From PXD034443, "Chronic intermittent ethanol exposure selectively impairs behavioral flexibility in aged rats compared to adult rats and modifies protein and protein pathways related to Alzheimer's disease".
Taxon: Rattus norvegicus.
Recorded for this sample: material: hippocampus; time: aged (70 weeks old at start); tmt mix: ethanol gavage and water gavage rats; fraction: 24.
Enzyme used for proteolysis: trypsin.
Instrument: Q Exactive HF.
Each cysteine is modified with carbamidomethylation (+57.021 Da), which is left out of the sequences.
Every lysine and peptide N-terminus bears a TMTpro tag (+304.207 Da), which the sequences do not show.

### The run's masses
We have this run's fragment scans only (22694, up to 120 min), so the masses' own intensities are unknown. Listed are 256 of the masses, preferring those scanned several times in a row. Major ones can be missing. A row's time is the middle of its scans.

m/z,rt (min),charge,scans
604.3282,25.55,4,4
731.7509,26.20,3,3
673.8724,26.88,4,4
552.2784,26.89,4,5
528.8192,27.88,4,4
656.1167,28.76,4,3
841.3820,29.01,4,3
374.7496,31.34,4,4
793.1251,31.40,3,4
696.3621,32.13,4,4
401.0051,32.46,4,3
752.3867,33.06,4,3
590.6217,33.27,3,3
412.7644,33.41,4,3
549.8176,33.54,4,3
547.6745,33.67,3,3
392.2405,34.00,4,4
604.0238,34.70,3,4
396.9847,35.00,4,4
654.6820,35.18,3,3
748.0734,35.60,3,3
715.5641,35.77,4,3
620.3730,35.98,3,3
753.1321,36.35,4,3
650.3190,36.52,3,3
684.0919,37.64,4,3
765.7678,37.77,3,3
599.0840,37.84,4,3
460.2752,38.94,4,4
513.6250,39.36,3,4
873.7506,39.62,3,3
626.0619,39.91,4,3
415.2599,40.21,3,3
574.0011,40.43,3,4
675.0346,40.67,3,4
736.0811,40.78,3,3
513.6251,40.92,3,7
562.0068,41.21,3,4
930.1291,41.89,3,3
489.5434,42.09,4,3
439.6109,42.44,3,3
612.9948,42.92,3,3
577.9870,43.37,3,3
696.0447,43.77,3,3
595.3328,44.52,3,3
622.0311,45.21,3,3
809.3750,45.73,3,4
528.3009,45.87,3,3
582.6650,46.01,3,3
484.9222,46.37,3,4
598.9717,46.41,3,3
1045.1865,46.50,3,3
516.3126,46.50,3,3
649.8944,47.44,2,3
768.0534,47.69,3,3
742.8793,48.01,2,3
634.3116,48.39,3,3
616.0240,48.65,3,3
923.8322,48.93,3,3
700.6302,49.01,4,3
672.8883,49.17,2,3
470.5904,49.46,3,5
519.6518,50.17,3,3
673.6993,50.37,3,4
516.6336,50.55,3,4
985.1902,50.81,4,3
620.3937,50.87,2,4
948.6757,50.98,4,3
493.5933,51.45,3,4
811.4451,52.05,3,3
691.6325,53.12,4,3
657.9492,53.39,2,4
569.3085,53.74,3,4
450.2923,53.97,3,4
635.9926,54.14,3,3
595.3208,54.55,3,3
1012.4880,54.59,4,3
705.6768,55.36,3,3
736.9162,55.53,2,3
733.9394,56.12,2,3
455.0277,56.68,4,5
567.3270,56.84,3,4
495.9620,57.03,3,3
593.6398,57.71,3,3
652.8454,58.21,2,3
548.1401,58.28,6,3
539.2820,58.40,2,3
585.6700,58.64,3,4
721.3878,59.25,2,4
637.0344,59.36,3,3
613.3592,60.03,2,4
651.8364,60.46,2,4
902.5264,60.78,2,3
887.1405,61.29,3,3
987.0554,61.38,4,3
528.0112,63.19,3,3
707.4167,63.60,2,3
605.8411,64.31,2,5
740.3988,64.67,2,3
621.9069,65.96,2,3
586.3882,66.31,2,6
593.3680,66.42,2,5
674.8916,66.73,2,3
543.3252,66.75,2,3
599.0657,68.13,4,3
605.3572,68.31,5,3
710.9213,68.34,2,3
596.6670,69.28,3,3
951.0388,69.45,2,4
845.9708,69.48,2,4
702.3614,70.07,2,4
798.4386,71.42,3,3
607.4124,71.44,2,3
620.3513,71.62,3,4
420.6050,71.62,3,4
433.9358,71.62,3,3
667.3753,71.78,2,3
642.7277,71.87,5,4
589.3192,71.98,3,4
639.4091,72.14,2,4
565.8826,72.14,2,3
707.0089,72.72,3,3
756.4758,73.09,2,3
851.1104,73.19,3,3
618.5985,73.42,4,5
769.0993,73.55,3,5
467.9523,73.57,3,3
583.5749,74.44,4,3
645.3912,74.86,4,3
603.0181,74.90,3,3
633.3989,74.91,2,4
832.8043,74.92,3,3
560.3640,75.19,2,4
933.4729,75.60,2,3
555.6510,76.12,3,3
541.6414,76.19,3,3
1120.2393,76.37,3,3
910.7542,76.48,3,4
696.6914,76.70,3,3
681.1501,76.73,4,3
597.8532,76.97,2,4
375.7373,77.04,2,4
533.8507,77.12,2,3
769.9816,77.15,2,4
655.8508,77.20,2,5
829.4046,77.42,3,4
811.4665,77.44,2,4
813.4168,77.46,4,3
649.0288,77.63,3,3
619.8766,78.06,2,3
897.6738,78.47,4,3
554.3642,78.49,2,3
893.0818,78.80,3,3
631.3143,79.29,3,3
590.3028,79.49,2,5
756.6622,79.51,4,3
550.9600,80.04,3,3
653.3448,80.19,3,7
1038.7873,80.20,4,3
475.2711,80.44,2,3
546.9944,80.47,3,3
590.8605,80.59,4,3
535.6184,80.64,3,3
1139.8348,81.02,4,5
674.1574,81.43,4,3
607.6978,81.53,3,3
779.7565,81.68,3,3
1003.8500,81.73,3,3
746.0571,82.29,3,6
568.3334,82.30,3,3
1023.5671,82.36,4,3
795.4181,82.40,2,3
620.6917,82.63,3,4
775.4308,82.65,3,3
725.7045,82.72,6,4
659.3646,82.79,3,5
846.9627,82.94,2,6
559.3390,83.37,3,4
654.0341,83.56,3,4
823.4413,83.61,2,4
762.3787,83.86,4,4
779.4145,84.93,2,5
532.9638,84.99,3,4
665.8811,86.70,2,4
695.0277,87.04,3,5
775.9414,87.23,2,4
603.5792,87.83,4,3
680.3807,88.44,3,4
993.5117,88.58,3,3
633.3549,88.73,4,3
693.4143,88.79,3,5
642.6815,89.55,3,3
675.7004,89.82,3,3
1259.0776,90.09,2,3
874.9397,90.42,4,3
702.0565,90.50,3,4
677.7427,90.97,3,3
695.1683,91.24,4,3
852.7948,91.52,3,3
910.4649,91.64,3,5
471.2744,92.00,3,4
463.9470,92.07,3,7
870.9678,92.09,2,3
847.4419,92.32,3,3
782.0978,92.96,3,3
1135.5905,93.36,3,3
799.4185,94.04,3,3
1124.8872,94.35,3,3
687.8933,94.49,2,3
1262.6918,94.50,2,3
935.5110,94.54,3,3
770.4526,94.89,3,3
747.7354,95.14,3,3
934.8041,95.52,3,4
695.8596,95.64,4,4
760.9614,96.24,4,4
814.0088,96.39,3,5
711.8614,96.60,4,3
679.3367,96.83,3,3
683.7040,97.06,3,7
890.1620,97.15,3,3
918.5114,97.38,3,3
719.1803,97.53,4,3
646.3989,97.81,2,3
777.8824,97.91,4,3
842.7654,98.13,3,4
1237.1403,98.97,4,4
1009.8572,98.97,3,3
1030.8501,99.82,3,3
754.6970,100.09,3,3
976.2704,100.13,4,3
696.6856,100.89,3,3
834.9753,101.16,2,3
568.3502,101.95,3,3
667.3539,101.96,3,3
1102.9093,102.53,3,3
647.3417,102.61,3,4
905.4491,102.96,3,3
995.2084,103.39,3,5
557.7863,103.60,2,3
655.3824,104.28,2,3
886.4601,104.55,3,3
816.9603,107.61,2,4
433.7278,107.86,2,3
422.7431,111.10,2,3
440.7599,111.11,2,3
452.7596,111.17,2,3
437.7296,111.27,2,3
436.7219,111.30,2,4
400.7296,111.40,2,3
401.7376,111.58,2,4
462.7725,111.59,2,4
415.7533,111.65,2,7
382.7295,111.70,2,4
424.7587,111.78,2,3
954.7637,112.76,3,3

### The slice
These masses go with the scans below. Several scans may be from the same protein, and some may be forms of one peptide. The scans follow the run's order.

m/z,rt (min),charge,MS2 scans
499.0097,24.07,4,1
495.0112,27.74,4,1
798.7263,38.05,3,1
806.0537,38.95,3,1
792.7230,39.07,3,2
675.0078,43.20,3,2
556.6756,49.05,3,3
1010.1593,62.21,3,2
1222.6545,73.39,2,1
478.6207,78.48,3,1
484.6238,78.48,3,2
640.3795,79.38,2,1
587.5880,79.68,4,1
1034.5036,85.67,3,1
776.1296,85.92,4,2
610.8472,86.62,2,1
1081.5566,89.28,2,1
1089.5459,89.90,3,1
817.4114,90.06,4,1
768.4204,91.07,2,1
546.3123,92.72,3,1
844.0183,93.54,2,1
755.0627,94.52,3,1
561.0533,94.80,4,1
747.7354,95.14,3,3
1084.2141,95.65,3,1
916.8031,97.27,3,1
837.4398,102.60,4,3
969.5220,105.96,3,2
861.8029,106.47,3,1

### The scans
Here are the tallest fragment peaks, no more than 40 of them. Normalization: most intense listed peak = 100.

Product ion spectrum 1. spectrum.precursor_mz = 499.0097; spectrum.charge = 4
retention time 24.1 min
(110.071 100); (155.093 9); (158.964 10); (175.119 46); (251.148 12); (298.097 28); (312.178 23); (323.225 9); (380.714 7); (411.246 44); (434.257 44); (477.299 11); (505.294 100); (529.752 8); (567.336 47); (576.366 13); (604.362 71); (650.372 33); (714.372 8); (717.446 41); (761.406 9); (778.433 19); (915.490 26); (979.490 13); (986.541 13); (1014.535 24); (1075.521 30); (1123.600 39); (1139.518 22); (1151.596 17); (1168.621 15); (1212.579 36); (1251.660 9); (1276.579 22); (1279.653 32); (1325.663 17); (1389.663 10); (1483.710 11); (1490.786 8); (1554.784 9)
Sequence: EAVLHCHQM[+15.9949]GVVHR, 99%
Protein: Calcium/calmodulin-dependent protein kinase type II subunit alpha (Camk2a, P11275) (or a close relative)
Matched peaks:
  110.07 H immonium
  175.12 y1
  251.15 internal-LH
  298.10 internal-HC
  312.18 y2
  411.25 y3
  434.26 b1
  477.30 a2
  505.29 b2
  567.34 y5
  576.37 a3
  604.36 b3
  650.37 y6-CH4SO
  714.37 y6
  717.45 b4
  778.43 y7-CH4SO
  915.49 y8-CH4SO
  979.49 y8
  986.54 a6
  1014.54 b6
  1075.52 y9-CH4SO
  1123.60 a7
  1139.52 y9
  1151.60 b7
  1212.58 y10-CH4SO
  1251.66 a8
  1276.58 y10
  1279.65 b8
  1325.66 y11-CH4SO
  1389.66 y11
  1483.71 b10

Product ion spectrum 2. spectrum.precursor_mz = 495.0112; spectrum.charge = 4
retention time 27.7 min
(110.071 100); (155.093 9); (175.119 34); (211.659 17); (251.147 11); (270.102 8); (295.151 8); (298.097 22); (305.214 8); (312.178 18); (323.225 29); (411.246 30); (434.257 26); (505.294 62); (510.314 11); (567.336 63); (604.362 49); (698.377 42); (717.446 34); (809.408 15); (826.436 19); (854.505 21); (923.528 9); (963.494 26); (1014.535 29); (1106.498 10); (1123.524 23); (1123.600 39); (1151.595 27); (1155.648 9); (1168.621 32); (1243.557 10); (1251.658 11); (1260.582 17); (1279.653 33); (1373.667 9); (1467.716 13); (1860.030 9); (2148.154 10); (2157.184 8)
Relative to scan 1, this peptide measures about 15.99 Da lighter. The peaks in common include that scan's b4, b6, b7, b8, y1, y2, y3 and y5. Moved by the same mass: that scan's b10 to 1467.72, y6 to 698.38, y8 to 963.49, y9 to 1123.52, y10 to 1260.58.
Sequence: EAVLHCHQMGVVHR, 99%
Protein: Calcium/calmodulin-dependent protein kinase type II subunit alpha (Camk2a, P11275) (or a close relative)
Matched peaks:
  110.07 H immonium
  175.12 y1
  270.10 internal-HC-CO
  295.15 y2-NH3
  298.10 internal-HC
  305.21 intact tag
  312.18 y2
  411.25 y3
  434.26 b1
  505.29 b2
  510.31 y4
  567.34 y5
  604.36 b3
  698.38 y6
  717.45 b4
  809.41 y7-NH3
  826.44 y7
  854.51 b5
  963.49 y8
  1014.54 b6
  1106.50 y9-NH3
  1123.52 y9
  1123.60 a7
  1151.60 b7
  1243.56 y10-NH3
  1251.66 a8
  1260.58 y10
  1279.65 b8
  1373.67 y11
  1467.72 b10

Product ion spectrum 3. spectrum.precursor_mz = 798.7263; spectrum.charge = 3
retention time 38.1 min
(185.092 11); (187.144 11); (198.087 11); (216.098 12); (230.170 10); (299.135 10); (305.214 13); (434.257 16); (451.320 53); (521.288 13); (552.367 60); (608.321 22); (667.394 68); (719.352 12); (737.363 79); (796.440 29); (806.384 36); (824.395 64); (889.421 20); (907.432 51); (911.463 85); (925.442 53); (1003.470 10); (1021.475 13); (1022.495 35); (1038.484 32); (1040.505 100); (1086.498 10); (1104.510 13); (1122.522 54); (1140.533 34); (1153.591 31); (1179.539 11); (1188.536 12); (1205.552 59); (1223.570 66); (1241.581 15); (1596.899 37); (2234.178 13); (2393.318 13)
Sequence: ESSESTNTTIEDEDTK, 99%
Protein: Calcium/calmodulin-dependent protein kinase type II subunit alpha (Camk2a, P11275)
Matched peaks:
  198.09 internal-TN-H2O
  216.10 internal-TN
  305.21 intact tag
  434.26 b1
  451.32 y1
  521.29 b2
  552.37 y2
  608.32 b3
  667.39 y3
  719.35 b4-H2O
  737.36 b4
  796.44 y4
  806.38 b5-H2O
  824.40 b5
  907.43 b6-H2O
  911.46 y5
  925.44 b6
  1021.48 b7-H2O
  1022.50 y6-H2O
  1040.51 y6
  1122.52 b8-H2O
  1140.53 b8
  1153.59 y7
  1223.57 b9-H2O
  1241.58 b9

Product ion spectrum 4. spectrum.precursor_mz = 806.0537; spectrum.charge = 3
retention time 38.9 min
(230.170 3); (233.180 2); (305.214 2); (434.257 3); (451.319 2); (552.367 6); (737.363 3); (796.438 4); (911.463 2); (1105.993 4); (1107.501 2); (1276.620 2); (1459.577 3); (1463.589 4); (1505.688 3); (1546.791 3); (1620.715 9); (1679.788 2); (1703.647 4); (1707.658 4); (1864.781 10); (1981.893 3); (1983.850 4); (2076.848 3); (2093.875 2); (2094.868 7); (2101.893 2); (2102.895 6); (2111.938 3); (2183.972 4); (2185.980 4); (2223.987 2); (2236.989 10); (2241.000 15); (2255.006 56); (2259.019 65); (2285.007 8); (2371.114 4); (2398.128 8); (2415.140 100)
Sequence: ESSESTNTTIEDEDTK, carrying a sodium ion in place of a proton (+21.982 Da) at an undetermined site, 40%
Protein: Calcium/calmodulin-dependent protein kinase type II subunit alpha (Camk2a, P11275), if the peptide is right
Matched peaks:
  305.21 intact tag
  434.26 b1
  451.32 y1
  552.37 y2
  737.36 b4
  796.44 y4
  911.46 y5
  1276.62 y8
  1505.69 b11
  1620.72 b12
  1679.79 y12
  1864.78 b14

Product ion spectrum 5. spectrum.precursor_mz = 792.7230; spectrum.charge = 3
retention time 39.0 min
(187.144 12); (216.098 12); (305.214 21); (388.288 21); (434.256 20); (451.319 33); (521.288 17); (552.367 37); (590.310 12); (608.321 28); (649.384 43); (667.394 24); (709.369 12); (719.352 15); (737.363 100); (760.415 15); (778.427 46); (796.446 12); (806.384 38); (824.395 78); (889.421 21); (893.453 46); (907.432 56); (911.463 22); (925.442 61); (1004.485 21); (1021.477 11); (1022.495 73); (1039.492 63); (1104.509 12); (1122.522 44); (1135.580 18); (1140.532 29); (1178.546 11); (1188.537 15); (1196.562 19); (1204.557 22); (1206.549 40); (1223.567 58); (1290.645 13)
Sequence: no confident match

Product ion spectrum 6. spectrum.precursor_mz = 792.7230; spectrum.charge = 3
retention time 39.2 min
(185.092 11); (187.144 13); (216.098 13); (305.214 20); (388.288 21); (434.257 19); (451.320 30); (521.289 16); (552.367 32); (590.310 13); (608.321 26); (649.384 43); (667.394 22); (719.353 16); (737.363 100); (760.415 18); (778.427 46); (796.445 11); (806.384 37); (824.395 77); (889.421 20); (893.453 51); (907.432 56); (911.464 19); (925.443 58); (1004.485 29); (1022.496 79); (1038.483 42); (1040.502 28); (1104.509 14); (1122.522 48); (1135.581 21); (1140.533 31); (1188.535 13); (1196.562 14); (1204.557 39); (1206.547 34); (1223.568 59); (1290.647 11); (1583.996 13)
Sequence: ESSESTNTTIEDE[-18.0106]DTK, 40% / ESSESTNTTIEDED[-18.0106]TK, 35% / ESSESTNTTIED[-18.0106]EDTK, 5%
These differ only in where the modification sits.
Protein: Calcium/calmodulin-dependent protein kinase type II subunit alpha (Camk2a, P11275)
Matched peaks (best match):
  216.10 internal-TN
  305.21 intact tag
  434.26 b1
  451.32 y1
  521.29 b2
  552.37 y2
  590.31 b3-H2O
  608.32 b3
  649.38 y3-H2O
  667.39 y3
  719.35 b4-H2O
  737.36 b4
  760.42 y4-H2O
  778.43 y4
  806.38 b5-H2O
  824.40 b5
  893.45 y5
  907.43 b6-H2O
  925.44 b6
  1004.49 y6-H2O
  1022.50 y6
  1122.52 b8-H2O
  1135.58 y7
  1140.53 b8
  1223.57 b9-H2O

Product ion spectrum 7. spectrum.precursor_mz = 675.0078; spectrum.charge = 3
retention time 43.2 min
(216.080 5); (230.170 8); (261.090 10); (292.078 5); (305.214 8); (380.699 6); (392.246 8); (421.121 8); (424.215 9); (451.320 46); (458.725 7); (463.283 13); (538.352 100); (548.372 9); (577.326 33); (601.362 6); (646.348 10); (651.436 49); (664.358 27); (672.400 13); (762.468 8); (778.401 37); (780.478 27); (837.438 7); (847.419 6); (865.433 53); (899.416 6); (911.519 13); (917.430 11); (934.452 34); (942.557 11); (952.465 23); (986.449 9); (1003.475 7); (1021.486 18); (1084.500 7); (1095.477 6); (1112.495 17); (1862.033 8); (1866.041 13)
Sequence: SANSNSSCMELSK, 99%
Protein: Phosphoribosyl pyrophosphate synthase-associated protein 2 (Prpsap2, O08618)
Matched peaks:
  261.09 internal-ME
  292.08 internal-CM
  305.21 intact tag
  392.25 b1
  421.12 internal-CME
  451.32 y1
  463.28 b2
  538.35 y2
  577.33 b3
  646.35 b4-H2O
  651.44 y3
  664.36 b4
  762.47 y4-H2O
  778.40 b5
  780.48 y4
  837.44 a6
  847.42 b6-H2O
  865.43 b6
  911.52 y5
  934.45 b7-H2O
  952.47 b7
  1084.50 a8
  1095.48 b8-NH3
  1112.50 b8

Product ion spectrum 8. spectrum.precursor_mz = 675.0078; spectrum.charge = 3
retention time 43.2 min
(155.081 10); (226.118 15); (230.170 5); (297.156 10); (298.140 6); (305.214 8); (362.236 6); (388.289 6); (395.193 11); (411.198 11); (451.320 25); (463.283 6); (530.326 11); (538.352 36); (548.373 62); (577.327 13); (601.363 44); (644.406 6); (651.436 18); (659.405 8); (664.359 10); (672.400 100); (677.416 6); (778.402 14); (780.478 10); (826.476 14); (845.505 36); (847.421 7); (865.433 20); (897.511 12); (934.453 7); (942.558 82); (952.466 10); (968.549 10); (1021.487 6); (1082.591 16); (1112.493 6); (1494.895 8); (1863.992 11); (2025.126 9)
Same precursor as scan 7 and at about the same time. The peaks in common include scan 7's b5, b6, b7, b8, y1, y2, y3 and y4.
Sequence: SANSNSSCMELSK, 99%
Protein: Phosphoribosyl pyrophosphate synthase-associated protein 2 (Prpsap2, O08618)
Matched peaks:
  305.21 intact tag
  451.32 y1
  463.28 b2
  538.35 y2
  577.33 b3
  651.44 y3
  664.36 b4
  778.40 b5
  780.48 y4
  847.42 b6-H2O
  865.43 b6
  934.45 b7-H2O
  952.47 b7
  1112.49 b8

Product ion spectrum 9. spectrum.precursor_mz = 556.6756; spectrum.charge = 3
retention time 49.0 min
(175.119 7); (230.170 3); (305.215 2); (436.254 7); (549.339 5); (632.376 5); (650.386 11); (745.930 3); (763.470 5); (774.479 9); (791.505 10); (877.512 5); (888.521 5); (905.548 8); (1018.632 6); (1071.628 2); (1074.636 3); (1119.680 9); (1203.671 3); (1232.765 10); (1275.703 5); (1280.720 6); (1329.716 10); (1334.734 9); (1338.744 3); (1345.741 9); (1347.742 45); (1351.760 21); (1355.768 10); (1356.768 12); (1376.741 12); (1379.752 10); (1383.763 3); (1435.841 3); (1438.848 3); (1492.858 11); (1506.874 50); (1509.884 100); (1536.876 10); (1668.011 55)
Sequence: MLTINPSKR, 99%
Protein: Calcium/calmodulin-dependent protein kinase type II subunit alpha (Camk2a, P11275)
Matched peaks:
  175.12 y1
  305.22 intact tag
  436.25 b1
  549.34 b2
  632.38 b3-H2O
  650.39 b3
  763.47 b4
  774.48 y4-NH3
  791.51 y4
  877.51 b5
  888.52 y5-NH3
  905.55 y5
  1018.63 y6
  1119.68 y7
  1232.77 y8
  1668.01 precursor

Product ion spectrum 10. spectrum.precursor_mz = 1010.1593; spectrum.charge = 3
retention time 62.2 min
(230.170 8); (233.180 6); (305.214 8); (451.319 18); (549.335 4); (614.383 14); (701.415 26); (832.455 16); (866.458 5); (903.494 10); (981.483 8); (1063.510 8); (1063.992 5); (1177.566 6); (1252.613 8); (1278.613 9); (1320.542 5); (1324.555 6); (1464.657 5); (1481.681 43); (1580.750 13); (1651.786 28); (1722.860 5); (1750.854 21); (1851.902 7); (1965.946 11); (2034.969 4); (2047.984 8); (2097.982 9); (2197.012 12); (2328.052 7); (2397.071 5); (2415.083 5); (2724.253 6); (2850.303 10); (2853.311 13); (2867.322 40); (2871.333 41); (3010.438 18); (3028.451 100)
Sequence: PFSTEDRDNDVAVTNCAMSYK, 99%
Protein: Tenascin-R (Tnr, Q05546)
Matched peaks:
  305.21 intact tag
  451.32 y1
  549.34 b2
  614.38 y2
  701.42 y3
  832.46 y4
  866.46 b5
  903.49 y5
  981.48 b6
  1177.57 y7
  1252.61 b8
  1278.61 y8
  1464.66 b10-NH3
  1481.68 b10
  1580.75 b11
  1651.79 b12
  1722.86 a13
  1750.85 b13
  1851.90 b14
  1965.95 b15
  2047.98 y15
  2197.01 b17
  2328.05 b18
  2397.07 b19-H2O
  2415.08 b19
  3028.45 precursor

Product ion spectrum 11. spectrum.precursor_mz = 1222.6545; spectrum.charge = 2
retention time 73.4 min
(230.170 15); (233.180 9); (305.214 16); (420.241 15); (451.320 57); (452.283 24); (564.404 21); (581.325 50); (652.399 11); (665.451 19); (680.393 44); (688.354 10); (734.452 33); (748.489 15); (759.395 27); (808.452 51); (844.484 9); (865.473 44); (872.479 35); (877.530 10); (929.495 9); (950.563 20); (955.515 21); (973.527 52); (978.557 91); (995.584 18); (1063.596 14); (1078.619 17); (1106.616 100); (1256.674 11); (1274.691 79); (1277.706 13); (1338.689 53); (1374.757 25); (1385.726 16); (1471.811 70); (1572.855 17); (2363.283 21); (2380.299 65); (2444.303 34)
Sequence: FEVQGLQPNGEEM[+15.9949]TLK, 99%
Protein: Ubiquitin-like modifier-activating enzyme 1 (Uba1, Q5U300)
Matched peaks:
  305.21 intact tag
  451.32 y1
  452.28 b1
  564.40 y2
  581.33 b2
  652.40 a3
  665.45 y3
  680.39 b3
  748.49 y4-CH4SO
  808.45 b4
  865.47 b5
  877.53 y5-CH4SO
  950.56 a6
  978.56 b6
  1063.60 y7-CH4SO
  1078.62 a7
  1106.62 b7
  1274.69 y9-CH4SO
  1338.69 y9
  1572.86 y12-CH4SO
  2444.30 precursor

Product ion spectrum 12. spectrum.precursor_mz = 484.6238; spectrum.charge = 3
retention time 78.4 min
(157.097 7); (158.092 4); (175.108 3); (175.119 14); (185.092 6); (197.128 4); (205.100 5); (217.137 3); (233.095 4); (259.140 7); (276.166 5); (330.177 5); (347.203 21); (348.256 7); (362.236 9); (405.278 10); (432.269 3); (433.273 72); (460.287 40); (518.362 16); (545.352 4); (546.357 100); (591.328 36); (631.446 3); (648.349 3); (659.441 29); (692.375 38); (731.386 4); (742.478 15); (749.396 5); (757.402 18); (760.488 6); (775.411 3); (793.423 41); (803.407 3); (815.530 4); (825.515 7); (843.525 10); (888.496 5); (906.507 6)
Sequence: GAILTTMLATR, 99%
Protein: Calcium/calmodulin-dependent protein kinase type II subunit alpha (Camk2a, P11275) (or a close relative)
Matched peaks:
  158.09 y1-NH3
  175.12 y1
  205.10 internal-TM-CO
  233.10 internal-TM
  259.14 y2-NH3
  276.17 y2
  330.18 y3-NH3
  347.20 y3
  362.24 b1
  405.28 a2
  433.27 b2
  460.29 y4
  518.36 a3
  546.36 b3
  591.33 y5
  631.45 a4
  659.44 b4
  692.38 y6
  742.48 b5-H2O
  760.49 b5
  775.41 y7-H2O
  793.42 y7
  843.53 b6-H2O
  888.50 y8-H2O
  906.51 y8

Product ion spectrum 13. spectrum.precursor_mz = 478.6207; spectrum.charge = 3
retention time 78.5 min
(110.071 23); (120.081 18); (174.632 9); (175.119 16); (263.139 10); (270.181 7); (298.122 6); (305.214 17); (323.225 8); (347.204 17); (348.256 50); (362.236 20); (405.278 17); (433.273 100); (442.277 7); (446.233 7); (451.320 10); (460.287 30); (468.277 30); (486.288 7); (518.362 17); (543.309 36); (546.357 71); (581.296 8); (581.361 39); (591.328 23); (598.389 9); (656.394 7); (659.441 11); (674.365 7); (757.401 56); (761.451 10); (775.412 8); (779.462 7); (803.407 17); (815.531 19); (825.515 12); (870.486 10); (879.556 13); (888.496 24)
Compared with scan 12, this peptide measures about 18.01 Da lighter. Shared peaks include scan 12's b1, b2, b3, b4, y1, y3, y4 and y5. Shifted by that mass: scan 12's y6 to 674.37, y7 to 775.41, y8 to 888.50.
Sequence: GAILTT[-18.0106]MLATR, 75% / GAILT[-18.0106]TMLATR, 15%
These differ only in where the modification sits.
Protein: Calcium/calmodulin-dependent protein kinase type II subunit alpha (Camk2a, P11275) (or a close relative)
Matched peaks (best match):
  175.12 y1
  305.21 intact tag
  347.20 y3
  362.24 b1
  405.28 a2
  433.27 b2
  442.28 y4-H2O
  460.29 y4
  518.36 a3
  546.36 b3
  591.33 y5
  659.44 b4
  674.37 y6
  757.40 y7-H2O
  775.41 y7
  825.52 b6-H2O
  870.49 y8-H2O
  888.50 y8

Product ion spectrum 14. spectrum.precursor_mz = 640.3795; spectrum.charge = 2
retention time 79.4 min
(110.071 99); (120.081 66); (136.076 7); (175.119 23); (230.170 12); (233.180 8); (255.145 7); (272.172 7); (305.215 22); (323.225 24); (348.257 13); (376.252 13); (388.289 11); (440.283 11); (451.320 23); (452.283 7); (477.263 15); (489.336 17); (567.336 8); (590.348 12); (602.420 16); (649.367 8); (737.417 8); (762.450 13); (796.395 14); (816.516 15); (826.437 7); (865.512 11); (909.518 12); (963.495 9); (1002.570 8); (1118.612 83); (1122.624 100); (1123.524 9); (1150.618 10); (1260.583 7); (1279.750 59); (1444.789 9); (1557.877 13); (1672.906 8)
Sequence: ALCLFVPR, 99%
Protein: Similar to RIKEN cDNA 1600013K19 (Predicted), isoform CRA_a (Exoc3l4, A6KBQ8)
Matched peaks:
  120.08 F immonium
  175.12 y1
  255.15 y2-NH3
  272.17 y2
  305.22 intact tag
  348.26 a1
  376.25 b1
  489.34 b2
  649.37 b3
  762.45 b4
  909.52 b5
  1279.75 precursor

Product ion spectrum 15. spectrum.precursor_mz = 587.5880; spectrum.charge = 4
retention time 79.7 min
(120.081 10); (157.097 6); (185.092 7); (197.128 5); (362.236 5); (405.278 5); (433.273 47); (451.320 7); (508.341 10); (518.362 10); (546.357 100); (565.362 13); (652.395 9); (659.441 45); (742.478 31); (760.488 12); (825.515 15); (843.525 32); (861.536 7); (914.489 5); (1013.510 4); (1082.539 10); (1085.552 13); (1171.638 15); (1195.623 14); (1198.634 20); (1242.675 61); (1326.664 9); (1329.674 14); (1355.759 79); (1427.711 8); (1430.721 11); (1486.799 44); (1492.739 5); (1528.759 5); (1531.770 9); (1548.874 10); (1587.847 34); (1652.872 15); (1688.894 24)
Against scan 12, the neutral mass is about 895.47 Da heavier. Shared peaks include scan 12's b1, b2, b3, b4 and b5. Shifted by that mass: scan 12's y2 to 1171.64 (y8 here), y3 to 1242.68 (y9 here), y4 to 1355.76 (y10 here), y5 to 1486.80 (y11 here), y6 to 1587.85 (y12 here).
Sequence: GAILTTMLATRN[+0.9840]FSGGK, 98%
Protein: Calcium/calmodulin-dependent protein kinase type II subunit alpha (Camk2a, P11275)
Matched peaks:
  120.08 F immonium
  362.24 b1
  405.28 a2
  433.27 b2
  451.32 y1
  508.34 y2
  518.36 a3
  546.36 b3
  565.36 y3
  652.40 y4
  659.44 b4
  742.48 b5-H2O
  760.49 b5
  843.53 b6-H2O
  861.54 b6
  914.49 y6
  1171.64 y8
  1242.68 y9
  1355.76 y10
  1486.80 y11
  1548.87 b12
  1587.85 y12
  1688.89 y13

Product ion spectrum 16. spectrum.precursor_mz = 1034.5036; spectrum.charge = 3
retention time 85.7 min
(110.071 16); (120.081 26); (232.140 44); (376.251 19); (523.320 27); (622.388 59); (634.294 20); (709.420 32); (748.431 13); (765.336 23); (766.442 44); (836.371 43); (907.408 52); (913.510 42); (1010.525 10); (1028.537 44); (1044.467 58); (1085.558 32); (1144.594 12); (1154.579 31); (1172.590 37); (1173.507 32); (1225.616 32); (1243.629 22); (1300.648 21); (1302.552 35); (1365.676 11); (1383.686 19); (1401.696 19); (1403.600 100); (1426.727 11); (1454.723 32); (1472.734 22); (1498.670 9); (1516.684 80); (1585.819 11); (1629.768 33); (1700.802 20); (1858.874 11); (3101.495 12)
Sequence: AFVSGFDGSAGTAIITEEHAAMWTDGR, 99%
Protein: Xaa-Pro aminopeptidase 1 (Xpnpep1, O54975)
Matched peaks:
  110.07 H immonium
  120.08 F immonium
  232.14 y2
  376.25 b1
  523.32 b2
  622.39 b3
  634.29 y5
  709.42 b4
  748.43 b5-H2O
  765.34 y6
  766.44 b5
  836.37 y7
  907.41 y8
  913.51 b6
  1010.53 b7-H2O
  1028.54 b7
  1044.47 y9
  1085.56 b8
  1144.59 a9
  1154.58 b9-H2O
  1172.59 b9
  1173.51 y10
  1225.62 b10-H2O
  1243.63 b10
  1300.65 b11
  1302.55 y11
  1383.69 b12-H2O
  1401.70 b12
  1403.60 y12
  1454.72 b13-H2O
  1472.73 b13
  1498.67 y13-H2O
  1516.68 y13
  1585.82 b14
  1629.77 y14
  1700.80 y15
  1858.87 y17
  3101.50 precursor

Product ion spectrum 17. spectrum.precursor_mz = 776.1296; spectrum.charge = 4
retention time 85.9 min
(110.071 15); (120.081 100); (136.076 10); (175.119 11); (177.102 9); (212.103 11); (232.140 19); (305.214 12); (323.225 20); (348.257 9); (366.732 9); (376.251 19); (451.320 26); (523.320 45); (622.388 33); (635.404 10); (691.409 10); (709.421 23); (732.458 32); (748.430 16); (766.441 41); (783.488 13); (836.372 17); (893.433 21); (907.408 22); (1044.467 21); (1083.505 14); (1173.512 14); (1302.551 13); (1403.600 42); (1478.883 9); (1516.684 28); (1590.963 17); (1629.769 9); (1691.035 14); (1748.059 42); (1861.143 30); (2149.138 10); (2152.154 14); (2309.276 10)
The same neutral mass as scan 16, at another charge and at about the same time. Shared peaks include scan 16's y7, y8, y9, y10, y11, y12, y13 and y14.
Sequence: AFVSGFDGSAGTAIITEEHAAMWTDGR, 99%
Protein: Xaa-Pro aminopeptidase 1 (Xpnpep1, O54975)
Matched peaks:
  110.07 H immonium
  120.08 F immonium
  175.12 y1
  232.14 y2
  305.21 intact tag
  348.26 a1
  376.25 b1
  523.32 b2
  622.39 b3
  691.41 b4-H2O
  709.42 b4
  748.43 b5-H2O
  766.44 b5
  836.37 y7
  907.41 y8
  1044.47 y9
  1173.51 y10
  1302.55 y11
  1403.60 y12
  1516.68 y13
  1629.77 y14

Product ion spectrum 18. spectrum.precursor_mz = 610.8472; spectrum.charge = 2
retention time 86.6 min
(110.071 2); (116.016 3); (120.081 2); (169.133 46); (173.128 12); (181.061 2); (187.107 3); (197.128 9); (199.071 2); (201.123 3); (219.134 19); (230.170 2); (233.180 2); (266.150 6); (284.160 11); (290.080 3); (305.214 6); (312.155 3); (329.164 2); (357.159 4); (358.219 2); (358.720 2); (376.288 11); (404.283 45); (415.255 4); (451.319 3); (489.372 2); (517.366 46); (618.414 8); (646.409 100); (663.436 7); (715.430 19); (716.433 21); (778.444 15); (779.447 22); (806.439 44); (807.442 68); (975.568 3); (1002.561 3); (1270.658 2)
Sequence: VLECPVSI, 98%
Protein: Sodium/potassium/calcium exchanger 2 (Slc24a2, O54701)
Matched peaks:
  169.13 internal-PV-CO
  187.11 internal-VS
  197.13 internal-PV
  201.12 y2-H2O
  219.13 y2
  266.15 internal-PVS-H2O
  284.16 internal-PVS
  290.08 internal-EC
  305.21 intact tag
  357.16 internal-CPV
  376.29 a1
  404.28 b1
  415.26 y4
  489.37 a2
  517.37 b2
  618.41 a3
  646.41 b3
  778.44 a4
  806.44 b4
  1002.56 b6

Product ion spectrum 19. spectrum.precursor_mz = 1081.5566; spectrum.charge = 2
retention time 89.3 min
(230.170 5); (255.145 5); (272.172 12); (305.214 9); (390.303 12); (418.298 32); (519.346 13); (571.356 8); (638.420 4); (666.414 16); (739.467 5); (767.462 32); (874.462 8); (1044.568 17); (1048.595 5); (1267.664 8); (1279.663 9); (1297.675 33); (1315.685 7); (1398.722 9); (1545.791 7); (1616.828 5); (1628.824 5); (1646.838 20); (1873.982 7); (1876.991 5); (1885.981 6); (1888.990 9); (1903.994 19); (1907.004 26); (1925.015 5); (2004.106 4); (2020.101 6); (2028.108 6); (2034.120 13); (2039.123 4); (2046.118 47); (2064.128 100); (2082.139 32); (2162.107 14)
Sequence: ITFTPSS[+79.9663]GISSEVTVPR, 70% / ITFTPS[+79.9663]SGISSEVTVPR, 30%
These differ only in where the modification sits.
Protein: Tenascin-R (Tnr, Q05546)
Matched peaks (best match):
  255.15 y2-NH3
  272.17 y2
  305.21 intact tag
  390.30 a1
  418.30 b1
  519.35 b2
  571.36 y5
  638.42 a3
  666.41 b3
  739.47 a4
  767.46 b4
  874.46 y8
  1044.57 y10
  1297.68 y13-H3PO4
  1398.72 y14-H3PO4
  1545.79 y15-H3PO4
  1646.84 y16-H3PO4
  2162.11 precursor

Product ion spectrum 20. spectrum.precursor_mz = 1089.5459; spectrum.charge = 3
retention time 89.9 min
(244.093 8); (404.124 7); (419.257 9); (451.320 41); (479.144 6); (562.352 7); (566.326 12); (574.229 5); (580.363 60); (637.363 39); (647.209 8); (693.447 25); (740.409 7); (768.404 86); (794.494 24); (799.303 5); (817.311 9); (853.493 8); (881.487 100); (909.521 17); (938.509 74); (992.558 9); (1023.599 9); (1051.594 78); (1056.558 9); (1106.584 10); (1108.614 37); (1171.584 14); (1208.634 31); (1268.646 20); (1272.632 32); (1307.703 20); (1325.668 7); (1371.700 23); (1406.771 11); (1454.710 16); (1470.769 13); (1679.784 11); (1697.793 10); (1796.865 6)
Sequence: NFAMIGLGCGEGGEVVVTDM[+15.9949]DTIEK, 99%
Protein: Ubiquitin-like modifier-activating enzyme 1 (Uba1, Q5U300)
Matched peaks:
  244.09 internal-GEG
  404.12 internal-GCGE
  419.26 b1
  451.32 y1
  479.14 internal-TDM[+15.9949]D
  562.35 y2-H2O
  566.33 b2
  580.36 y2
  637.36 b3
  693.45 y3
  740.41 a4
  768.40 b4
  794.49 y4
  853.49 a5
  881.49 b5
  909.52 y5
  938.51 b6
  992.56 y6-CH4SO
  1023.60 a7
  1051.59 b7
  1056.56 y6
  1108.61 b8
  1171.58 y7
  1208.63 y8-CH4SO
  1268.65 b9
  1272.63 y8
  1307.70 y9-CH4SO
  1325.67 b10
  1371.70 y9
  1406.77 y10-CH4SO
  1454.71 b11
  1470.77 y10
  1679.78 b14-H2O
  1697.79 b14
  1796.87 b15

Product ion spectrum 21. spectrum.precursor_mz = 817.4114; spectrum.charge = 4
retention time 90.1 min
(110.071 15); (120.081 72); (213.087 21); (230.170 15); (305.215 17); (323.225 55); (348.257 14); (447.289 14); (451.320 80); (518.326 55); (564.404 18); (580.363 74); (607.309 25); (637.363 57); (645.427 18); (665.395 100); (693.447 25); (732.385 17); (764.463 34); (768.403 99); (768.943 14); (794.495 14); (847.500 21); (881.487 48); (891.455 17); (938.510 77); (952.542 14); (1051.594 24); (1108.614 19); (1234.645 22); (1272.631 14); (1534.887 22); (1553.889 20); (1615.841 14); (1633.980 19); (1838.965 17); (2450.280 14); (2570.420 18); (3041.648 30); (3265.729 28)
The same neutral mass as scan 20, at another charge and at about the same time. The peaks in common include scan 20's b6, b7, b8, y1, y2, y3, y4 and y8.
Sequence: NFAMIGLGCGEGGEVVVTDM[+15.9949]DTIEK, 85% / NFAMIGLGCGEGGEITVTDMDTIEK, 5%
Different peptides fit this precursor.
Protein: Ubiquitin-like modifier-activating enzyme 1 (Uba1, Q5U300)
Matched peaks (best match):
  120.08 F immonium
  305.22 intact tag
  451.32 y1
  580.36 y2
  637.36 b3
  693.45 y3
  768.40 b4
  794.50 y4
  881.49 b5
  938.51 b6
  1051.59 b7
  1108.61 b8
  1272.63 y8

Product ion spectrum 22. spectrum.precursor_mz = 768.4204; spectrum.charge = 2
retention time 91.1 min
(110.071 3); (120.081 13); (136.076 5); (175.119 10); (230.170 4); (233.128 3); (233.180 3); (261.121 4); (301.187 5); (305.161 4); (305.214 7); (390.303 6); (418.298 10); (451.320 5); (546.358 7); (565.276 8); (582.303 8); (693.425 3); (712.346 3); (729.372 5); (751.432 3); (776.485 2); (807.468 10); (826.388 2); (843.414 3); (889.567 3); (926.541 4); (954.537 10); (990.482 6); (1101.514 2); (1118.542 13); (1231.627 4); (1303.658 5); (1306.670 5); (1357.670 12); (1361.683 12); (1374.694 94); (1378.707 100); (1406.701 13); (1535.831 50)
Sequence: IQFNFPYFR, 99%
Protein: Chloride channel protein (Clcn6, A6IU39)
Matched peaks:
  120.08 F immonium
  136.08 Y immonium
  175.12 y1
  305.16 y2-NH3
  305.21 intact tag
  390.30 a1
  418.30 b1
  546.36 b2
  565.28 y4-NH3
  582.30 y4
  693.43 b3
  712.35 y5-NH3
  729.37 y5
  807.47 b4
  826.39 y6-NH3
  843.41 y6
  926.54 a5
  954.54 b5
  990.48 y7
  1101.51 y8-NH3
  1118.54 y8
  1535.83 precursor

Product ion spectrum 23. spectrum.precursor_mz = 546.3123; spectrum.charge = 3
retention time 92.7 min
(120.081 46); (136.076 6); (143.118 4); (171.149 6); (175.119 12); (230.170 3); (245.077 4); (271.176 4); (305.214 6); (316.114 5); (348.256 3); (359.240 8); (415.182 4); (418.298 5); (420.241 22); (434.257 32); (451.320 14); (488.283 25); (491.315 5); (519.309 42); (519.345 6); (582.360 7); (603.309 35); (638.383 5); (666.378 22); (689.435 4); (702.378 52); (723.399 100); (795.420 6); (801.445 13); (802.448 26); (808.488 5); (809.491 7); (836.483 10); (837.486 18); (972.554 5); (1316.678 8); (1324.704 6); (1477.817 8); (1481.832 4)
Sequence: DVFGIVVDEAIR, 99%
Protein: Cysteine sulfinic acid decarboxylase (Csad, Q64611)
Matched peaks:
  120.08 F immonium
  175.12 y1
  245.08 internal-DE
  271.18 y2-NH3
  305.21 intact tag
  316.11 internal-DEA
  359.24 y3
  415.18 internal-VDEA
  420.24 b1
  488.28 y4
  491.32 a2
  519.31 b2
  603.31 y5
  638.38 a3
  666.38 b3
  702.38 y6
  723.40 b4
  801.45 y7
  808.49 a5
  836.48 b5

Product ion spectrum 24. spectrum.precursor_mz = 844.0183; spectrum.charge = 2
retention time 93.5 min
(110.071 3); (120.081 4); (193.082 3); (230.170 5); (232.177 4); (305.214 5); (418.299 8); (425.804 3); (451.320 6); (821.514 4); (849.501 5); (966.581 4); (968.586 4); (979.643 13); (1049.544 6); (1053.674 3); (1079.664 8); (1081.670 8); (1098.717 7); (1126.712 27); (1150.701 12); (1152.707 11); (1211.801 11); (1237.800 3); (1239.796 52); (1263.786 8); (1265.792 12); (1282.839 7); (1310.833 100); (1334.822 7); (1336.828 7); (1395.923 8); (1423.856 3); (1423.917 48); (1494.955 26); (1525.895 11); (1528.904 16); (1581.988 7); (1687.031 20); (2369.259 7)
Sequence: LKEFLALASS, 99%
Protein: Nck-associated protein 1 (Nckap1, P55161)
Matched peaks:
  120.08 F immonium
  193.08 y2
  305.21 intact tag
  418.30 b1
  979.64 b3
  1098.72 a4
  1126.71 b4
  1211.80 a5
  1239.80 b5
  1282.84 a6
  1310.83 b6
  1395.92 a7
  1423.92 b7
  1494.96 b8
  1581.99 b9
  1687.03 precursor

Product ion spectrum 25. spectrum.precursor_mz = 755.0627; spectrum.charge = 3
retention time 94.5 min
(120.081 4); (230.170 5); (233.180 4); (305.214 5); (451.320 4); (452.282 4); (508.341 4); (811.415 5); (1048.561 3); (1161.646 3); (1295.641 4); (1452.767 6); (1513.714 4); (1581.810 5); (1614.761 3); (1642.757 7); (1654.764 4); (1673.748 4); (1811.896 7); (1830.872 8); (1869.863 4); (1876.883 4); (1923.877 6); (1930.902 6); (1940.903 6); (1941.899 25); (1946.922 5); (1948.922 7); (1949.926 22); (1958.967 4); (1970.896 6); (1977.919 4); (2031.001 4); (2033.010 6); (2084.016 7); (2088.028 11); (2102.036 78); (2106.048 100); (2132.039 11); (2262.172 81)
Sequence: FTEEYQLFEELGK and a sodium ion in place of a proton (+21.982 Da), position not fixed by the fragments, 40%
Protein: Calcium/calmodulin-dependent protein kinase type II subunit alpha (Camk2a, P11275), if the peptide is right
Matched peaks:
  120.08 F immonium
  305.21 intact tag
  451.32 y1
  452.28 b1
  508.34 y2
  811.42 b4
  1048.56 y6
  1161.65 y7
  1452.77 y9
  1513.71 b9
  1581.81 y10
  1614.76 a10
  1642.76 b10
  1811.90 y12

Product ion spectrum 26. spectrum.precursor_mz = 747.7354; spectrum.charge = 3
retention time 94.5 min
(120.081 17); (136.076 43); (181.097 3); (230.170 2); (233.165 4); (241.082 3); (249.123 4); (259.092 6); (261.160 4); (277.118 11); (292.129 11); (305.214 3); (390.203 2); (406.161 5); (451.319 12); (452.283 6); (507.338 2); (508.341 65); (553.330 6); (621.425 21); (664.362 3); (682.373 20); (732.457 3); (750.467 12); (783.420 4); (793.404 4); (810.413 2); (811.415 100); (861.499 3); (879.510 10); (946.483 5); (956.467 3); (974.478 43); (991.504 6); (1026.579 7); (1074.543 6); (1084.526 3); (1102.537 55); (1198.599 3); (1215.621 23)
Sequence: FTEEYQLFEELGK, 99%
Protein: Calcium/calmodulin-dependent protein kinase type II subunit alpha (Camk2a, P11275)
Matched peaks:
  120.08 F immonium
  136.08 Y immonium
  233.17 internal-LF-CO
  241.08 internal-EE-H2O
  249.12 internal-FE-CO
  259.09 internal-EE
  261.16 internal-LF
  277.12 internal-FE
  292.13 internal-YQ
  305.21 intact tag
  390.20 internal-LFE
  406.16 internal-FEE
  451.32 y1
  452.28 b1
  508.34 y2
  553.33 b2
  621.43 y3
  664.36 b3-H2O
  682.37 b3
  732.46 y4-H2O
  750.47 y4
  783.42 a4
  793.40 b4-H2O
  811.42 b4
  861.50 y5-H2O
  879.51 y5
  946.48 a5
  956.47 b5-H2O
  974.48 b5
  1026.58 y6
  1074.54 a6
  1084.53 b6-H2O
  1102.54 b6
  1198.60 b7-NH3
  1215.62 b7

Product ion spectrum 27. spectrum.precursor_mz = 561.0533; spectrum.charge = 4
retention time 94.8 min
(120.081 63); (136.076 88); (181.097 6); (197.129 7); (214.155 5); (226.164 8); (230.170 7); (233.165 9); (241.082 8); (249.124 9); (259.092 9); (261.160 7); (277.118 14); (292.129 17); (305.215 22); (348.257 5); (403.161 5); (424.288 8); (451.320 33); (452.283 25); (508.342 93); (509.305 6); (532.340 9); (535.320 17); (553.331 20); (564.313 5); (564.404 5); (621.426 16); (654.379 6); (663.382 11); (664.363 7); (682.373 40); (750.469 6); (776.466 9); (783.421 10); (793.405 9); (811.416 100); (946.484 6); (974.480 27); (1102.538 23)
The same neutral mass as scan 26, in a different charge state and at about the same time. Shared peaks include scan 26's b3, b4, b5, b6, y1, y2, y3 and y4.
Sequence: FTEEYQLFEELGK, 99%
Protein: Calcium/calmodulin-dependent protein kinase type II subunit alpha (Camk2a, P11275)
Matched peaks:
  120.08 F immonium
  136.08 Y immonium
  226.16 y1 2+
  233.17 internal-LF-CO
  241.08 internal-EE-H2O
  249.12 internal-FE-CO
  259.09 internal-EE
  261.16 internal-LF
  277.12 internal-FE
  292.13 internal-YQ
  305.22 intact tag
  424.29 a1
  451.32 y1
  452.28 b1
  508.34 y2
  535.32 b2-H2O
  553.33 b2
  621.43 y3
  654.38 a3
  664.36 b3-H2O
  682.37 b3
  750.47 y4
  783.42 a4
  793.41 b4-H2O
  811.42 b4
  946.48 a5
  974.48 b5
  1102.54 b6

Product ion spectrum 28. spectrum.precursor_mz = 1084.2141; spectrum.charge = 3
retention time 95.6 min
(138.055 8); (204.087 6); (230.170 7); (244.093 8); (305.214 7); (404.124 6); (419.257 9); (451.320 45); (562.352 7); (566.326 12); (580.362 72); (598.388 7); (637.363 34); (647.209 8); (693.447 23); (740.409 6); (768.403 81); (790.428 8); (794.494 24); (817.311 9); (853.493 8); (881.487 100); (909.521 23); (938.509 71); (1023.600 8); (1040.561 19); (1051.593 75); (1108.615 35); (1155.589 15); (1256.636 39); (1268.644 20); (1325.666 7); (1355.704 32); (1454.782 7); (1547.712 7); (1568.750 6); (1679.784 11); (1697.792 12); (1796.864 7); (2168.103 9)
Relative to scan 20, the neutral mass is about 16.00 Da lighter. Shared peaks include that scan's b10, b14, b15, y1, y2, y3, y4 and y5. Shifted by that mass: scan 20's y6 to 1040.56, y7 to 1155.59, y8 to 1256.64, y9 to 1355.70, y10 to 1454.78.
Sequence: NFAMIGLGCGEGGEVVVTDMDTIEK, 99%
Protein: Ubiquitin-like modifier-activating enzyme 1 (Uba1, Q5U300)
Matched peaks:
  244.09 internal-GEG
  305.21 intact tag
  404.12 internal-GCGE
  419.26 b1
  451.32 y1
  562.35 y2-H2O
  566.33 b2
  580.36 y2
  637.36 b3
  693.45 y3
  740.41 a4
  768.40 b4
  794.49 y4
  853.49 a5
  881.49 b5
  909.52 y5
  938.51 b6
  1023.60 a7
  1040.56 y6
  1051.59 b7
  1108.62 b8
  1155.59 y7
  1256.64 y8
  1268.64 b9
  1325.67 b10
  1355.70 y9
  1454.78 y10
  1568.75 b13
  1679.78 b14-H2O
  1697.79 b14
  1796.86 b15

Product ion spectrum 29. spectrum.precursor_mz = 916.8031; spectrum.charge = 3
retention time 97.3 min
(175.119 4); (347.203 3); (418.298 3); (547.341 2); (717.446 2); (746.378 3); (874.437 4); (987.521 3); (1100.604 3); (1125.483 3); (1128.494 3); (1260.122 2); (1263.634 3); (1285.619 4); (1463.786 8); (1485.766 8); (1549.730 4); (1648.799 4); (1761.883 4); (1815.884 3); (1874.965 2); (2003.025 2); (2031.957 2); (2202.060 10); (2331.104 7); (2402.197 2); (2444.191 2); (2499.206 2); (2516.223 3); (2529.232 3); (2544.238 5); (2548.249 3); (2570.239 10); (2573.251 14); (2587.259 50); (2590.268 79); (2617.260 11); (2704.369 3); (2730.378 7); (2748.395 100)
Sequence: LEGLSENTDYTVLLQAAQEATR with a sodium ion in place of a proton (+21.982 Da) (unlocalised), 90%
Protein: Tenascin-R (Tnr, Q05546)
Matched peaks:
  175.12 y1
  347.20 y3
  418.30 b1
  547.34 b2
  717.45 b4
  746.38 y7
  874.44 y8
  987.52 y9
  1100.60 y10
  1285.62 b9
  1463.79 y13
  1549.73 b11
  1648.80 b12
  1761.88 b13
  1815.88 y16
  1874.97 b14
  2003.03 b15
  2031.96 y18
  2202.06 y20
  2331.10 y21
  2402.20 b19
  2748.40 precursor

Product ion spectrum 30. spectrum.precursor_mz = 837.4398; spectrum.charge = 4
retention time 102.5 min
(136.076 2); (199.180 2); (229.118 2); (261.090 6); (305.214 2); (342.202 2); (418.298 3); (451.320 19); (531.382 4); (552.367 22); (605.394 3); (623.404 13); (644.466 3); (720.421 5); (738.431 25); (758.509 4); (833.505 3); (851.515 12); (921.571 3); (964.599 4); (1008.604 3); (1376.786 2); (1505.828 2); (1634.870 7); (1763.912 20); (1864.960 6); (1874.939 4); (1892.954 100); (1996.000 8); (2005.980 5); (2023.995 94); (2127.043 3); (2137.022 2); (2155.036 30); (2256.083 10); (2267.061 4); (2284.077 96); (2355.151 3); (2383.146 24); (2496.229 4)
Sequence: LILNYSPRDEEEEMMEVLLDATK, 99%
Protein: Tenascin-R (Tnr, Q05546)
Matched peaks:
  136.08 Y immonium
  229.12 internal-EV
  261.09 internal-EM
  305.21 intact tag
  342.20 internal-EVL
  418.30 b1
  451.32 y1
  531.38 b2
  552.37 y2
  605.39 y3-H2O
  623.40 y3
  644.47 b3
  720.42 y4-H2O
  738.43 y4
  758.51 b4
  833.51 y5-H2O
  851.52 y5
  921.57 b5
  964.60 y6
  1008.60 b6
  1376.79 b9
  1505.83 b10
  1634.87 b11
  1763.91 b12
  1864.96 a13
  1874.94 b13-H2O
  1892.95 b13
  1996.00 a14
  2005.98 b14-H2O
  2024.00 b14
  2127.04 a15
  2137.02 b15-H2O
  2155.04 b15
  2256.08 a16
  2267.06 b16-NH3
  2284.08 b16
  2355.15 a17
  2383.15 b17
  2496.23 b18

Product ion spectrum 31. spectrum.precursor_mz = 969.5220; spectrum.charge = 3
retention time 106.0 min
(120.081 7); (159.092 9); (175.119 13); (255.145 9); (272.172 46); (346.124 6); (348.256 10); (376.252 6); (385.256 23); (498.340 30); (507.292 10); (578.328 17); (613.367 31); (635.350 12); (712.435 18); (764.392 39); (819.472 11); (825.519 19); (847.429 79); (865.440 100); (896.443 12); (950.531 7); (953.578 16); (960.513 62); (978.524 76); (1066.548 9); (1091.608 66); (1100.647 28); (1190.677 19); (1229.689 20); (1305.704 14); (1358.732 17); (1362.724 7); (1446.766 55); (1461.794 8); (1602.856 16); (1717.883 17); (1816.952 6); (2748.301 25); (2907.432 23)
Sequence: AMAGETILVDGVSEEFQLVDLLPR, 99%
Protein: Tenascin-R (Tnr, Q05546)
Matched peaks:
  120.08 F immonium
  175.12 y1
  255.15 y2-NH3
  272.17 y2
  346.12 internal-SEE
  348.26 a1
  376.25 b1
  385.26 y3
  498.34 y4
  507.29 b2
  578.33 b3
  613.37 y5
  635.35 b4
  712.44 y6
  764.39 b5
  825.52 y7
  847.43 b6-H2O
  865.44 b6
  950.53 a7
  953.58 y8
  960.51 b7-H2O
  978.52 b7
  1091.61 b8
  1100.65 y9
  1190.68 b9
  1229.69 y10
  1305.70 b10
  1358.73 y11
  1362.72 b11
  1461.79 b12

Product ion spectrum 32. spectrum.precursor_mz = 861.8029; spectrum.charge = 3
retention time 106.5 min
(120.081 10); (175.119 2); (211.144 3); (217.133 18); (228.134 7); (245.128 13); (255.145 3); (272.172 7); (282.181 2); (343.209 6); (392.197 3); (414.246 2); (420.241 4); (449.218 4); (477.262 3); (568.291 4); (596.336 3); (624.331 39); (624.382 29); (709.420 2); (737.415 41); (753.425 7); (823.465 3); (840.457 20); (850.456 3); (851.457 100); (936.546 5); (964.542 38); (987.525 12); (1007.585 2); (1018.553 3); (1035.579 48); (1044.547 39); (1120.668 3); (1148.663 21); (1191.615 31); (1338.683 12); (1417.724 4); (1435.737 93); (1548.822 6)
Sequence: N[+0.9840]GFLNLALPFFGFSEPLAAPR, 99%
Protein: Ubiquitin-like modifier-activating enzyme 1 (Uba1, Q5U300)
Matched peaks:
  120.08 F immonium
  175.12 y1
  211.14 internal-LP
  217.13 internal-PF-CO
  228.13 internal-LN
  245.13 internal-PF
  255.15 y2-NH3
  272.17 y2
  282.18 internal-ALP
  343.21 y3
  392.20 internal-PFF
  414.25 y4
  420.24 b1
  449.22 internal-PFFG
  477.26 b2
  596.34 a3
  624.33 b3
  624.38 y6
  709.42 a4
  737.42 b4
  753.43 y7
  823.47 a5
  840.46 y8
  851.46 b5
  936.55 a6
  964.54 b6
  987.53 y9
  1007.59 a7
  1018.55 b7-NH3
  1035.58 b7
  1044.55 y10
  1120.67 a8
  1148.66 b8
  1191.62 y11
  1338.68 y12
  1417.72 y13-H2O
  1435.74 y13
  1548.82 y14

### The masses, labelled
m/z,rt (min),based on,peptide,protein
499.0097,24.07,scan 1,EAVLHCHQM[+15.9949]GVVHR,Camk2a (or a close relative)
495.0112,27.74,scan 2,EAVLHCHQMGVVHR,Camk2a (or a close relative)
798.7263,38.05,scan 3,ESSESTNTTIEDEDTK,Camk2a
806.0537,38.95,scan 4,"ESSESTNTTIEDEDTK, carrying a sodium ion in place of a proton (+21.982 Da) at an undetermined site (only a guess)","Camk2a, if the peptide is right"
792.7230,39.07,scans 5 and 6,ESSESTNTTIEDE[-18.0106]DTK (site uncertain),Camk2a
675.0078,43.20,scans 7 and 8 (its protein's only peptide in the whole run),SANSNSSCMELSK,Prpsap2 (rests on one peptide)
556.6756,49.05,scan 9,MLTINPSKR,Camk2a
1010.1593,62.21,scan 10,PFSTEDRDNDVAVTNCAMSYK,Tnr
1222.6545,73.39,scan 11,FEVQGLQPNGEEM[+15.9949]TLK,Uba1
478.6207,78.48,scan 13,GAILTT[-18.0106]MLATR (site uncertain),Camk2a (or a close relative)
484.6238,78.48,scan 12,GAILTTMLATR,Camk2a (or a close relative)
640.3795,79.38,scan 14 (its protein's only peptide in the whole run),ALCLFVPR,Exoc3l4 (rests on one peptide)
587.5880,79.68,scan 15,GAILTTMLATRN[+0.9840]FSGGK,Camk2a
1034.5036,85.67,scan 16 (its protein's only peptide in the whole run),AFVSGFDGSAGTAIITEEHAAMWTDGR,Xpnpep1 (rests on one peptide)
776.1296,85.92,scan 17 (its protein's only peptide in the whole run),AFVSGFDGSAGTAIITEEHAAMWTDGR,Xpnpep1 (rests on one peptide)
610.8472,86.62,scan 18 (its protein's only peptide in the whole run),VLECPVSI,Slc24a2 (rests on one peptide)
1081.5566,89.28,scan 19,ITFTPSS[+79.9663]GISSEVTVPR (site uncertain),Tnr
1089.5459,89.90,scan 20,NFAMIGLGCGEGGEVVVTDM[+15.9949]DTIEK,Uba1
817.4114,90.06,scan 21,NFAMIGLGCGEGGEVVVTDM[+15.9949]DTIEK,Uba1
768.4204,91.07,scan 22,IQFNFPYFR,Clcn6
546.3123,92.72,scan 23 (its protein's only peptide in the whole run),DVFGIVVDEAIR,Csad (rests on one peptide)
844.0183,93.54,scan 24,LKEFLALASS,Nckap1
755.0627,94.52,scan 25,"FTEEYQLFEELGK and a sodium ion in place of a proton (+21.982 Da), position not fixed by the fragments (only a guess)","Camk2a, if the peptide is right"
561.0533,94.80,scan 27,FTEEYQLFEELGK,Camk2a
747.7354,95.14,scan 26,FTEEYQLFEELGK,Camk2a
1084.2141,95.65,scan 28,NFAMIGLGCGEGGEVVVTDMDTIEK,Uba1
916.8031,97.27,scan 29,LEGLSENTDYTVLLQAAQEATR with a sodium ion in place of a proton (+21.982 Da); the site is not settled,Tnr
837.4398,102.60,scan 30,LILNYSPRDEEEEMMEVLLDATK,Tnr
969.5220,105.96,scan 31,AMAGETILVDGVSEEFQLVDLLPR,Tnr
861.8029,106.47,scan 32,N[+0.9840]GFLNLALPFFGFSEPLAAPR,Uba1

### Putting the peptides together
- Scans 1, 2, 3, 6, 9, 12, 13, 15, 26 and 27: 6 peptides of Calcium/calmodulin-dependent protein kinase type II subunit alpha (Camk2a, P11275). These scans cover residues 9-21, 121-134, 251-259, 301-317 and 329-344 of its 478 residues. 2 of the peptides could also come from a close relative. Scans 4 and 25 may belong here too.
- Scans 10, 19, 29, 30 and 31: 5 peptides of Tenascin-R (Tnr, Q05546). These scans cover residues 717-733, 803-825, 989-1012, 1094-1115 and 1273-1293 of its 1356 residues.
- Scans 11, 20, 21, 28 and 32: 3 peptides of Ubiquitin-like modifier-activating enzyme 1 (Uba1, Q5U300). These scans cover residues 486-510, 924-944 and 958-973 of its 1058 residues.